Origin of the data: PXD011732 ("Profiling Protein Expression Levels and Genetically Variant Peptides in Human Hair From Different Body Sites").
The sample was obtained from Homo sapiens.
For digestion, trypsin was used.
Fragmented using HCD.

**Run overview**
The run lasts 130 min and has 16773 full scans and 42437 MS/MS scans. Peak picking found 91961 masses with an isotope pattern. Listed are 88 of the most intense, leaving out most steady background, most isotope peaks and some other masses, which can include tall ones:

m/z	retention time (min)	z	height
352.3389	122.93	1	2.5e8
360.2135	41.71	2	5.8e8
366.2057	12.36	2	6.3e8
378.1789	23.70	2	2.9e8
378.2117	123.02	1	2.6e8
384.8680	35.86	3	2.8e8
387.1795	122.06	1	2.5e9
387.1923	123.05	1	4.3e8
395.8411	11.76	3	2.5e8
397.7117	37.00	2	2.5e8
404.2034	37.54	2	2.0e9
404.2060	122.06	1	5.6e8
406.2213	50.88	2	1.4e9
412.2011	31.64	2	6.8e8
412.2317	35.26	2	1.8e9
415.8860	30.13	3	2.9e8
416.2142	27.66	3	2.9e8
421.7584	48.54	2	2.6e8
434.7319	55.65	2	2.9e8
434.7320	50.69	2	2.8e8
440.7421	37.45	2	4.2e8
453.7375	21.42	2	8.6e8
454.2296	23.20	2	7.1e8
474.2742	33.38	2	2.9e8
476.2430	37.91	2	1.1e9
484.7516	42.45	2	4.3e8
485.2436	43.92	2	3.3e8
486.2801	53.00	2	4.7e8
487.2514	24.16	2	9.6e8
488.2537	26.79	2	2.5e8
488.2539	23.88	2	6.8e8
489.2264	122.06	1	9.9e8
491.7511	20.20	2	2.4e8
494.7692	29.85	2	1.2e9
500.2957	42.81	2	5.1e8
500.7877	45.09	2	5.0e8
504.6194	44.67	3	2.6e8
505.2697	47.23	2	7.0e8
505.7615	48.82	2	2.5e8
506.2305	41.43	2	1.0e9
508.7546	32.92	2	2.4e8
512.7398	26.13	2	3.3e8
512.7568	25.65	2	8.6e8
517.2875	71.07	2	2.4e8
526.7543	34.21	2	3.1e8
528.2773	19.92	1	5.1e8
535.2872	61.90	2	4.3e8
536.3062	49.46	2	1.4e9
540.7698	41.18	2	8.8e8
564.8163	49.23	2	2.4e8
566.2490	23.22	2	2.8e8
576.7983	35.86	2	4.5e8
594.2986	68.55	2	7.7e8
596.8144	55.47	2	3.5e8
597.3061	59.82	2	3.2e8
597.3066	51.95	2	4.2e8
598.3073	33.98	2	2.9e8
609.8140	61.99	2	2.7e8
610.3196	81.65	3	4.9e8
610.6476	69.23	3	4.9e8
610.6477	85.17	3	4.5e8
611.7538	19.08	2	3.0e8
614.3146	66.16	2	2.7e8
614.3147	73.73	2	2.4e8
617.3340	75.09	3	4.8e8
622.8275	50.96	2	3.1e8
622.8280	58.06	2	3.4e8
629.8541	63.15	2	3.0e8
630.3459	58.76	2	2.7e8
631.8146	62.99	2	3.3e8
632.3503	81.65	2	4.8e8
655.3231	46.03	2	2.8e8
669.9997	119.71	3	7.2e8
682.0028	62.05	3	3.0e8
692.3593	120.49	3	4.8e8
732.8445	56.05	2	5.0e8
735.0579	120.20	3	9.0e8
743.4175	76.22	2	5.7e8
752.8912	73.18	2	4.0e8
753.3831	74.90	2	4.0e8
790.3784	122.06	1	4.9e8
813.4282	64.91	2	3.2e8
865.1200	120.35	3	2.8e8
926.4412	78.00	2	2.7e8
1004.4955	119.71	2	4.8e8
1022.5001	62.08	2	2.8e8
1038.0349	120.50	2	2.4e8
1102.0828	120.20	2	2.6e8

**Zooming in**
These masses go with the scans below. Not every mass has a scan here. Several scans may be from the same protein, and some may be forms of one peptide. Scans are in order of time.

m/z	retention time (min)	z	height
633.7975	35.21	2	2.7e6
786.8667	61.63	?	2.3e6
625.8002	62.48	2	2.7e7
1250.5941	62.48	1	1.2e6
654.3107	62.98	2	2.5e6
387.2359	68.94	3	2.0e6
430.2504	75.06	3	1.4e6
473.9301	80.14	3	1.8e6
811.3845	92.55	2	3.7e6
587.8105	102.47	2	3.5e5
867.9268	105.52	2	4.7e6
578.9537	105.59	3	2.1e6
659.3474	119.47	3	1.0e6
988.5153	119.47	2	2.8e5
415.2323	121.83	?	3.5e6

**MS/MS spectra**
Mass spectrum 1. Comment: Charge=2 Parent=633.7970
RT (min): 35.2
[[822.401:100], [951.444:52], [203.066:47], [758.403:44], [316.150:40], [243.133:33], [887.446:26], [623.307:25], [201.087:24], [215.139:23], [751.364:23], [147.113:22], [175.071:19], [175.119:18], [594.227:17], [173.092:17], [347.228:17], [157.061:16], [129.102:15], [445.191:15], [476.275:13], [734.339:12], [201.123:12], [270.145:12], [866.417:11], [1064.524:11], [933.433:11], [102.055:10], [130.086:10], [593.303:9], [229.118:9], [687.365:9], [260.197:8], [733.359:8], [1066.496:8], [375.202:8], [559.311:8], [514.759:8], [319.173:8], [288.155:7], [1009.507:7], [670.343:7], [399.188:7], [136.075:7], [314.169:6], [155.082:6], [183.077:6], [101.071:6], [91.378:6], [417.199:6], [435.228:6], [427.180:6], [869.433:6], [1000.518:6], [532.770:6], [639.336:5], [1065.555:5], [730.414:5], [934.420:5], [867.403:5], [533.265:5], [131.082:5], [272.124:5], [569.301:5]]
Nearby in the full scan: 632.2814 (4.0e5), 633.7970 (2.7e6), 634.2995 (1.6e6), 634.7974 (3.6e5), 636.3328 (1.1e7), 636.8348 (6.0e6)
Potential peptides: {"SDLEAQM[Oxidation]ESLK": 0.99}
Annotated peaks:
147.113 y1
260.197 y2
347.228 y3
476.275 y4
623.307 y5
751.364 y6
822.401 y7
951.444 y8
1064.524 y9
532.770 y9++
203.066 b2
316.150 b3
445.191 b4
129.102 y1-H2O
130.086 y1-NH3
559.311 y5-CH4SO
687.365 y6-CH4SO
733.359 y6-H2O
734.339 y6-NH3
758.403 y7-CH4SO
887.446 y8-CH4SO
933.433 y8-H2O
934.420 y8-NH3
427.180 b4-H2O
175.071 a2
288.155 a3
417.199 a4
173.092 int EA-CO
183.077 int EA-H2O
201.087 int EA
201.123 int SL
215.139 int LE-CO
229.118 int DL
243.133 int LE
314.169 int LEA
101.071 imm(Q)
102.055 imm(E)

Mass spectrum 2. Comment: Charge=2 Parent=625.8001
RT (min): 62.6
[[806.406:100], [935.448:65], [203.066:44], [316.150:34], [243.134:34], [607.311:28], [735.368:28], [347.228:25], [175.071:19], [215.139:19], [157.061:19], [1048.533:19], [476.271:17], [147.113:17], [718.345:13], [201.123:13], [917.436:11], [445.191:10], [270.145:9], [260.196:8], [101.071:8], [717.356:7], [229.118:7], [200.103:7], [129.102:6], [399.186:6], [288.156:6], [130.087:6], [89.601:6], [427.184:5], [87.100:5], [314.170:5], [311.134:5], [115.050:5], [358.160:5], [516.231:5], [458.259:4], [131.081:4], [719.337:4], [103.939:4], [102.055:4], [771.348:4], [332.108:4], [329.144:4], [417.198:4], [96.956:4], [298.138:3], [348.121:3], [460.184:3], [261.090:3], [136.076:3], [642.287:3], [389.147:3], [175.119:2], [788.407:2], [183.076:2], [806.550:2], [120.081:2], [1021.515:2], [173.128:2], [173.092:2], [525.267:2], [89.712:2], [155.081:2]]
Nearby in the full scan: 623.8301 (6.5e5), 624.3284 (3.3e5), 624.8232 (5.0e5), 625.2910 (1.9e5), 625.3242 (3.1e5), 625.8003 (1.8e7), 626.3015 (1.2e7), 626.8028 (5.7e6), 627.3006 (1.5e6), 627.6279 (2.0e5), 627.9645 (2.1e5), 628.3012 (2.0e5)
Relative to scan 1, this peptide measures about 15.99 Da lighter. Shared peaks include that scan's b2, b3, b4, y1, y2, y3 and y4. Shifted by that mass: that scan's y5 to 607.311, y6 to 735.368, y7 to 806.406, y8 to 935.448, y9 to 1048.533.
Potential peptides: {"SDLEAQMESLK": 0.99}
Annotated peaks:
147.113 y1
260.196 y2
347.228 y3
476.271 y4
607.311 y5
735.368 y6
806.406 y7
935.448 y8
1048.533 y9
203.066 b2
316.150 b3
445.191 b4
516.231 b5
129.102 y1-H2O
130.087 y1-NH3
458.259 y4-H2O
717.356 y6-H2O
718.345 y6-NH3
917.436 y8-H2O
298.138 b3-H2O
427.184 b4-H2O
175.071 a2
288.156 a3
417.198 a4
173.128 int SL-CO
200.103 int AQ
201.123 int SL
215.139 int LE-CO
229.118 int DL
243.134 int LE
261.090 int ME
311.134 int EAQ-H2O
314.170 int LEA
329.144 int EAQ
348.121 int MES
358.160 int DLE
389.147 int QME
460.184 int EAQM
101.071 imm(Q)
102.055 imm(E)

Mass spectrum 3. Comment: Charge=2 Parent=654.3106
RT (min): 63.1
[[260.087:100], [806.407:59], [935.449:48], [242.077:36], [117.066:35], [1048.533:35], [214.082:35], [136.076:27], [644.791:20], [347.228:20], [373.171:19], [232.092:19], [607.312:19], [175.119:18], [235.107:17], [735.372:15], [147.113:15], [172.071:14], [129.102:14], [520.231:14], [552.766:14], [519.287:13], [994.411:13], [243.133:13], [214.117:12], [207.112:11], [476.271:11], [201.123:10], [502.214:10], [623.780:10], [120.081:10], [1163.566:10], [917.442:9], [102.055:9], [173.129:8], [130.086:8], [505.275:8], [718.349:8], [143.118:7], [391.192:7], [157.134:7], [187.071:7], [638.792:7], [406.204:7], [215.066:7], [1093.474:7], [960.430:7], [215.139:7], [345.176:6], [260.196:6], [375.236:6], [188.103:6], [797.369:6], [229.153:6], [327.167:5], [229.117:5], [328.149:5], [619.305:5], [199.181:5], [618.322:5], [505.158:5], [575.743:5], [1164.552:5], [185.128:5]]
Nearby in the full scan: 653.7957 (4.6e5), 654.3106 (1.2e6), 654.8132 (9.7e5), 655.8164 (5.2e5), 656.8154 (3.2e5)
Relative to scan 2, this peptide measures about 57.02 Da heavier. Shared peaks include that scan's y2, y3, y4, y5, y6, y7, y8 and y9. Moved by the same mass: scan 2's b2 to 260.087, b3 to 373.171, b4 to 502.214.
Potential peptides: {"[Carbamidomethyl]-SDLEAQMESLK": 0.85}
Annotated peaks:
147.113 y1
260.196 y2
347.228 y3
476.271 y4
607.312 y5
735.372 y6
806.407 y7
935.449 y8
1048.533 y9
1163.566 y10
260.087 b2
373.171 b3
502.214 b4
129.102 y1-H2O
130.086 y1-NH3
718.349 y6-NH3
917.442 y8-H2O
242.077 b2-H2O
117.066 a1
232.092 a2
345.176 a3
173.129 int SL-CO
201.123 int SL
215.139 int LE-CO
229.117 int DL
243.133 int LE
102.055 imm(E)

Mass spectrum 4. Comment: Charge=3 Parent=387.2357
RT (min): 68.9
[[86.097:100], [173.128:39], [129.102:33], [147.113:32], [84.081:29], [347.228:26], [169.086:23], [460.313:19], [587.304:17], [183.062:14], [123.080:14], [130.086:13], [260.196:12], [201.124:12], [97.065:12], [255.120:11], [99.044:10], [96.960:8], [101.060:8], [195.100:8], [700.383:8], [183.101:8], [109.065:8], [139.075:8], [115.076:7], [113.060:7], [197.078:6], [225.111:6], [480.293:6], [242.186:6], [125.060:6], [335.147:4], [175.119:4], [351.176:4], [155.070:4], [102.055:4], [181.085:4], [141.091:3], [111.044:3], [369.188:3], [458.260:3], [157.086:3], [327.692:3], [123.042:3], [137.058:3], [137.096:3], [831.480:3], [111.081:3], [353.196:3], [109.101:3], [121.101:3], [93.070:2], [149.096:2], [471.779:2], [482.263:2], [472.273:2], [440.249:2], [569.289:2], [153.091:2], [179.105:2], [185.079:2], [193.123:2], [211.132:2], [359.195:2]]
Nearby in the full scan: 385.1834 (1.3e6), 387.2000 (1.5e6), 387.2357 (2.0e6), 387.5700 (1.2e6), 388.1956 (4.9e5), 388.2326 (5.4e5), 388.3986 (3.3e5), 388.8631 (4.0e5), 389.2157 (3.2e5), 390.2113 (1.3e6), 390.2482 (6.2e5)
Potential peptides: {"SLKEELLSLK": 0.99}
Annotated peaks:
147.113 y1
260.196 y2
347.228 y3
460.313 y4
831.480 y7
480.293 y8++
201.124 b2
458.260 b4
587.304 b5
700.383 b6
129.102 y1-H2O
130.086 y1-NH3
242.186 y2-H2O
471.779 y8-NH3++
440.249 b4-H2O
569.289 b5-H2O
173.128 a2
84.081 imm(K-NH3)
86.097 imm(L/I)
102.055 imm(E)

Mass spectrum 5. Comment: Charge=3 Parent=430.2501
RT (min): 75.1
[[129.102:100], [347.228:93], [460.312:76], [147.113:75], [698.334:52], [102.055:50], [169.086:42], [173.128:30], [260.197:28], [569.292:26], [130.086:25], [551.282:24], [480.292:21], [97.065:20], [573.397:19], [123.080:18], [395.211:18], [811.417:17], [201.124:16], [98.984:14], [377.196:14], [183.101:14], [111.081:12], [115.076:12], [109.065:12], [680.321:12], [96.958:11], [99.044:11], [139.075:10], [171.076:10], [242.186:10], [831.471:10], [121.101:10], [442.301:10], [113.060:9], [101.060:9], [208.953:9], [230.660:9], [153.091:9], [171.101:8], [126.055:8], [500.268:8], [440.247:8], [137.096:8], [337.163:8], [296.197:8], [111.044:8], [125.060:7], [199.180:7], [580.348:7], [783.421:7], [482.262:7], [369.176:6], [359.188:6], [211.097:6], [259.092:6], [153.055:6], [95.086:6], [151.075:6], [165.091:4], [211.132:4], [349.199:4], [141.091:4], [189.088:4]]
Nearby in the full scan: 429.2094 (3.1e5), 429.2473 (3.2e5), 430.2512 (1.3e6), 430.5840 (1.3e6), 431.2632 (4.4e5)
Relative to scan 4, this peptide measures about 129.04 Da heavier. The peaks in common include that scan's y1, y2, y3, y4 and y8++.
Potential peptides: {"ESLKEELLSLK": 0.99}
Annotated peaks:
147.113 y1
260.197 y2
347.228 y3
460.312 y4
230.660 y4++
573.397 y5
480.292 y8++
580.348 y10++
129.102 y1-H2O
130.086 y1-NH3
242.186 y2-H2O
442.301 y4-H2O
440.247 b4-H2O
569.292 b5-H2O
698.334 b6-H2O
811.417 b7-H2O
102.055 a1
189.088 a2
173.128 int SL-CO
201.124 int SL
259.092 int EE
500.268 int LKEE

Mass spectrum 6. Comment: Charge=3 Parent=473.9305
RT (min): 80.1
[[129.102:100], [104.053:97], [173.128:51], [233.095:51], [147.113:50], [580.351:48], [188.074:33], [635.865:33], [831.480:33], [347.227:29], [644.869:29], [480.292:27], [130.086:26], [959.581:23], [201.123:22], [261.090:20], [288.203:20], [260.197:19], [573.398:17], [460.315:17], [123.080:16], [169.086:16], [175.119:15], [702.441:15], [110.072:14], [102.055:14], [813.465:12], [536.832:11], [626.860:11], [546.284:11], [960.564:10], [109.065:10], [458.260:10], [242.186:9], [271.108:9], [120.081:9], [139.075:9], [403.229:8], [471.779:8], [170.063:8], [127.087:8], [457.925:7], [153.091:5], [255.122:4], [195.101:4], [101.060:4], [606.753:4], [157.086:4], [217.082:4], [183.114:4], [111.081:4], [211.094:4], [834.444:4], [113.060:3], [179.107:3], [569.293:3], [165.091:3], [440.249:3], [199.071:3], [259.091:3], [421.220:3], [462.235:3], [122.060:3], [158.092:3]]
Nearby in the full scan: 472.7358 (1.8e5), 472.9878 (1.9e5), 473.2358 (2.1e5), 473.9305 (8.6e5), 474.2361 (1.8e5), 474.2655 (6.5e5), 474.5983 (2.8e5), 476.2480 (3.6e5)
Against scan 5, this peptide measures about 131.04 Da heavier. The peaks in common include that scan's y1, y2, y3, y4, y5, y8++ and y10++.
Potential peptides: {"MESLKEELLSLK": 0.99}
Annotated peaks:
147.113 y1
260.197 y2
347.227 y3
460.315 y4
573.398 y5
702.441 y6
831.480 y7
959.581 y8
480.292 y8++
536.832 y9++
580.351 y10++
644.869 y11++
261.090 b2
129.102 y1-H2O
130.086 y1-NH3
242.186 y2-H2O
813.465 y7-H2O
471.779 y8-NH3++
635.865 y11-H2O++
233.095 a2
173.128 int SL-CO
183.114 int SL-H2O
199.071 int ES-H2O
201.123 int SL
217.082 int ES
259.091 int EE
458.260 int ESLK
102.055 imm(E)
104.053 imm(M)

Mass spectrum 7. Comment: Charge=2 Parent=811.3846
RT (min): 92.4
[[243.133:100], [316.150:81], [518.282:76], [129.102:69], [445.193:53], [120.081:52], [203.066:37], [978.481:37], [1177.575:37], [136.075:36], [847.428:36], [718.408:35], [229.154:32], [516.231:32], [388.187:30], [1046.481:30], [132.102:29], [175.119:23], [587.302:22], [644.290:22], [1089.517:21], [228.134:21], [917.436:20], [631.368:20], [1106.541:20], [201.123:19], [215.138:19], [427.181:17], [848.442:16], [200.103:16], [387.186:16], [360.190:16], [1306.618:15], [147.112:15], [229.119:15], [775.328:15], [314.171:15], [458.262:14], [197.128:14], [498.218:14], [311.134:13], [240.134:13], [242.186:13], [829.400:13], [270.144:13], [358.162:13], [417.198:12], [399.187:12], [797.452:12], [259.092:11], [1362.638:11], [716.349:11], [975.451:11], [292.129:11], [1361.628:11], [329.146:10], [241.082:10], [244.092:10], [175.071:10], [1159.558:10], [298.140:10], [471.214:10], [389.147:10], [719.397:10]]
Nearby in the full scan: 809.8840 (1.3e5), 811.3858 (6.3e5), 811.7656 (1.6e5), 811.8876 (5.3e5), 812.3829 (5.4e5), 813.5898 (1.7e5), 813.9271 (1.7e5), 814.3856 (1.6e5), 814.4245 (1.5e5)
Against scan 2, the neutral mass is about 371.17 Da heavier. The peaks in common include that scan's b2, b3, b4 and b5. Moved by the same mass: scan 2's y1 to 518.282 (y4 here), y2 to 631.368 (y5 here), y5 to 978.481 (y8 here), y6 to 1106.541 (y9 here), y7 to 1177.575 (y10 here).
Potential peptides: {"SDLEAQMESLKEEL": 0.99}
Annotated peaks:
132.102 y1
518.282 y4
631.368 y5
978.481 y8
1106.541 y9
1177.575 y10
1306.618 y11
203.066 b2
316.150 b3
445.193 b4
516.231 b5
644.290 b6
775.328 b7
1361.628 b12
243.133 y2-H2O
1089.517 y9-NH3
1159.558 y10-H2O
298.140 b3-H2O
427.181 b4-H2O
498.218 b5-H2O
175.071 a2
417.198 a4
200.103 int AQ
201.123 int SL
229.119 int DL
241.082 int EE-H2O
242.186 int LK
259.092 int EE
311.134 int EAQ-H2O
314.171 int LEA
329.146 int EAQ
358.162 int DLE
387.186 int KEE
389.147 int QME
458.262 int ESLK
1362.638 b12 M+1

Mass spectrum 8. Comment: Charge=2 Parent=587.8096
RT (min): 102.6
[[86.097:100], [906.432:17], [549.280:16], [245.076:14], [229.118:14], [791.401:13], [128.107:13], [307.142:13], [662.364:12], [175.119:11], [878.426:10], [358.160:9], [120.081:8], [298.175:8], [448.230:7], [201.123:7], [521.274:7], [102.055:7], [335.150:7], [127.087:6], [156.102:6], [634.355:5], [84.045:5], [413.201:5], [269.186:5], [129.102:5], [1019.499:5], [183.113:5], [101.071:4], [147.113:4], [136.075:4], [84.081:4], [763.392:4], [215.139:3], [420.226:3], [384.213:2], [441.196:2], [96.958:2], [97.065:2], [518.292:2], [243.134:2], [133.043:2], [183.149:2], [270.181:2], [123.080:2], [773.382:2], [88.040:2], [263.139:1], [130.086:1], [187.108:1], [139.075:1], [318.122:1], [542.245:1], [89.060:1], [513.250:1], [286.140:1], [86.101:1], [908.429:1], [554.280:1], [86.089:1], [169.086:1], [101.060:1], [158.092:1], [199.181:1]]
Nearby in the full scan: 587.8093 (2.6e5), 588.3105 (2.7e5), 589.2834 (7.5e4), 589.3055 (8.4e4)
Potential peptides: {"[Acetyl]-ILDELTLC[Carbamidomethyl]R": 0.85}
Annotated peaks:
175.119 y1
335.150 y2
448.230 y3
549.280 y4
662.364 y5
791.401 y6
906.432 y7
156.102 b1
269.186 b2
384.213 b3
513.250 b4
158.092 y1-NH3
318.122 y2-NH3
128.107 a1
201.123 int LD-CO
215.139 int LT
229.118 int LD
243.134 int EL
245.076 int DE
358.160 int LDE
84.045 imm(E-H2O)
86.097 imm(L/I)
88.040 imm(D)
102.055 imm(E)
133.043 imm(C(cam))

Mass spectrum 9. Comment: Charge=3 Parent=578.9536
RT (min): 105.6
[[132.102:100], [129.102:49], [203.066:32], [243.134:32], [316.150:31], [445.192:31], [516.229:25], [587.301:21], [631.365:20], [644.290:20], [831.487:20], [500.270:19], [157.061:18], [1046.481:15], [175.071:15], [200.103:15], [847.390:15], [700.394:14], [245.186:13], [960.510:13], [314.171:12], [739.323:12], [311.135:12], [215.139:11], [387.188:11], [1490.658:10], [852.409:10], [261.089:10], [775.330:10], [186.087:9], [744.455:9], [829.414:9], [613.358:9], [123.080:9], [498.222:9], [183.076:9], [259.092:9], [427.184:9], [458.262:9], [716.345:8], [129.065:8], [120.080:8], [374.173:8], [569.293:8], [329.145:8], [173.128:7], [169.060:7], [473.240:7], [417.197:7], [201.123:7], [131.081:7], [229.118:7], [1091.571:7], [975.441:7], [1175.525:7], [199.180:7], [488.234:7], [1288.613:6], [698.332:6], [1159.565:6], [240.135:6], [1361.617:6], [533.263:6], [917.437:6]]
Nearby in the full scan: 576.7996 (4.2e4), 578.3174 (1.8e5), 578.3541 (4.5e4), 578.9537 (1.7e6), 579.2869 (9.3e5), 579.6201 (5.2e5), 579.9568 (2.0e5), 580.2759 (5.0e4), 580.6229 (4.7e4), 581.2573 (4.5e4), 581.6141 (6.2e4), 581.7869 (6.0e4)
Relative to scan 7, the neutral mass is about 113.08 Da heavier. The peaks in common include scan 7's b2, b3, b4, b5, b6, b7, b12 and y1. Moved by the same mass: scan 7's y4 to 631.365 (y5 here), y5 to 744.455 (y6 here), y8 to 1091.571 (y9 here).
Potential peptides: {"SDLEAQMESLKEELL": 0.99}
Annotated peaks:
132.102 y1
245.186 y2
631.365 y5
744.455 y6
831.487 y7
1091.571 y9
203.066 b2
316.150 b3
445.192 b4
516.229 b5
644.290 b6
775.330 b7
1361.617 b12
1490.658 b13
613.358 y5-H2O
427.184 b4-H2O
498.222 b5-H2O
175.071 a2
417.197 a4
488.234 a5
173.128 int SL-CO
200.103 int AQ
201.123 int SL
215.139 int LE-CO
229.118 int DL
243.134 int LE
259.092 int EE
261.089 int ME
311.135 int EAQ-H2O
314.171 int LEA
329.145 int EAQ
387.188 int KEE
458.262 int ESLK
500.270 int LKEE

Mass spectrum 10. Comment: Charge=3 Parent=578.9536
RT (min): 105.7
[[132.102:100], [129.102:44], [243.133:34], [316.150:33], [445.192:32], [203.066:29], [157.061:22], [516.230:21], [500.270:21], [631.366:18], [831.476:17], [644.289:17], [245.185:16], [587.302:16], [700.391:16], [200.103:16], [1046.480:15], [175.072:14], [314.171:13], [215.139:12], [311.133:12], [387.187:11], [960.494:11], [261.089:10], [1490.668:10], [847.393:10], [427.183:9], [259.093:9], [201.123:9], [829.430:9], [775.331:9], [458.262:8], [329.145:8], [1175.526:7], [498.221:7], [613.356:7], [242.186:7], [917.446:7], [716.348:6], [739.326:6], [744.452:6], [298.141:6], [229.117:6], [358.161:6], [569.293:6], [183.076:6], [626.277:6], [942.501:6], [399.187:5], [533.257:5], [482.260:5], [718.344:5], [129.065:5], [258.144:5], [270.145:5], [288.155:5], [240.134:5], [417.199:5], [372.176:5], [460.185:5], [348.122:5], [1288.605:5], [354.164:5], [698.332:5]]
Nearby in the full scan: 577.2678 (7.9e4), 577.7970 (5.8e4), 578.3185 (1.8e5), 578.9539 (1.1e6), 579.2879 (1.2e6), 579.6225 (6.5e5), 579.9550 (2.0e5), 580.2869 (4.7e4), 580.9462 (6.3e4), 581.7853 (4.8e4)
Same precursor as scan 9 and at about the same time. The peaks in common include scan 9's b6, b7, b13, y1, y2, y5, y6 and y7.
Potential peptides: {"SDLEAQMESLKEELL": 0.99}
Annotated peaks:
132.102 y1
245.185 y2
631.366 y5
744.452 y6
831.476 y7
203.066 b2
316.150 b3
445.192 b4
516.230 b5
644.289 b6
775.331 b7
1490.668 b13
613.356 y5-H2O
298.141 b3-H2O
427.183 b4-H2O
498.221 b5-H2O
626.277 b6-H2O
175.072 a2
288.155 a3
417.199 a4
200.103 int AQ
201.123 int SL
215.139 int LE-CO
229.117 int DL
240.134 int KE-H2O
242.186 int LK
243.133 int LE
258.144 int KE
259.093 int EE
261.089 int ME
311.133 int EAQ-H2O
314.171 int LEA
329.145 int EAQ
348.122 int MES
354.164 int EEL-H2O
358.161 int DLE
372.176 int EEL
387.187 int KEE
458.262 int ESLK
460.185 int EAQM
500.270 int LKEE

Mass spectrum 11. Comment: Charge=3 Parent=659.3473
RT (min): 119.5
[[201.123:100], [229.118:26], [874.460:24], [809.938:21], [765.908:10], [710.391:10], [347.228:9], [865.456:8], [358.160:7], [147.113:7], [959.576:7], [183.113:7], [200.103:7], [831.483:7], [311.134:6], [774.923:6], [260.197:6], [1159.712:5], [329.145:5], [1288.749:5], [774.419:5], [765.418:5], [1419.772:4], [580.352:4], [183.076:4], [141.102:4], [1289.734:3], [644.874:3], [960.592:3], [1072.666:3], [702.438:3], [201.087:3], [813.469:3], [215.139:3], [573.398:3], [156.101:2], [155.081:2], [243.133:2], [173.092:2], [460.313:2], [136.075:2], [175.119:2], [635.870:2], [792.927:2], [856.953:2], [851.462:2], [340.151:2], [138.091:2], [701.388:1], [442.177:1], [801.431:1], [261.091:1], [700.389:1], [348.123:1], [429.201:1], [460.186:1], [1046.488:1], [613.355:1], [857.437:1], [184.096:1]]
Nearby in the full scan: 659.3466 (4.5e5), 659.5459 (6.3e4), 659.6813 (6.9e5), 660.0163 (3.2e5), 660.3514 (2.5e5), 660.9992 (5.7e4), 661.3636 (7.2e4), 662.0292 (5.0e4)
Compared with scan 6, this peptide measures about 556.25 Da heavier. Recurring here: scan 6's y3, y4, y5, y6, y7, y8, y10++ and y11++.
Potential peptides: {"DLEAQMESLKEELLSLK": 0.99}
Annotated peaks:
147.113 y1
260.197 y2
347.228 y3
460.313 y4
573.398 y5
702.438 y6
831.483 y7
959.576 y8
1072.666 y9
580.352 y10++
1288.749 y11
644.874 y11++
1419.772 y12
710.391 y12++
774.419 y13++
809.938 y14++
874.460 y15++
229.118 b2
358.160 b3
429.201 b4
813.469 y7-H2O
635.870 y11-H2O++
701.388 y12-H2O++
765.418 y13-H2O++
765.908 y13-NH3++
801.431 y14-NH3++
865.456 y15-H2O++
340.151 b3-H2O
201.123 a2
173.092 int EA-CO
183.076 int EA-H2O
200.103 int AQ
201.087 int EA
215.139 int LE-CO
243.133 int LE
261.091 int ME
311.134 int EAQ-H2O
329.145 int EAQ
348.123 int MES
460.186 int EAQM
774.923 y13++ M+1

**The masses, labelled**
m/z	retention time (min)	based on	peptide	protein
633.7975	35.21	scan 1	SDLEAQM[Oxidation]ESLK	KRT33B (or a close relative)
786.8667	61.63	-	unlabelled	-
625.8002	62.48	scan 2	SDLEAQMESLK	KRT33B (or a close relative)
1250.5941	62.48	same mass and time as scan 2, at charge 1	SDLEAQMESLK	KRT33B (or a close relative)
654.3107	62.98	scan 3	[Carbamidomethyl]-SDLEAQMESLK	KRT33B (or a close relative)
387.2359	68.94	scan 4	SLKEELLSLK	KRT33B (or a close relative)
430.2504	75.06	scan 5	ESLKEELLSLK	KRT33B (or a close relative)
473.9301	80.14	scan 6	MESLKEELLSLK	KRT33B (or a close relative)
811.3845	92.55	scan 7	SDLEAQMESLKEEL	KRT33B (or a close relative)
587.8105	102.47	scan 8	[Acetyl]-ILDELTLC[Carbamidomethyl]R	KRT33B (or a close relative)
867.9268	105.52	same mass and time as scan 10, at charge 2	SDLEAQMESLKEELL	KRT33B (or a close relative)
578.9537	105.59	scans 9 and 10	SDLEAQMESLKEELL	KRT33B (or a close relative)
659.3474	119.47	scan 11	DLEAQMESLKEELLSLK	KRT33B (or a close relative)
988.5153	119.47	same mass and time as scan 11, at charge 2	DLEAQMESLKEELLSLK	KRT33B (or a close relative)
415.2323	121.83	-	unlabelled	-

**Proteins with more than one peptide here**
- Scans 1, 2, 3, 4, 5, 6, 7, 8, 9, 10 and 11: 8 peptides of Keratin, type I cuticular Ha3-II (KRT33B, Q14525). These scans cover residues 165-191 of its 404 residues. 1 of the peptides could also come from a close relative.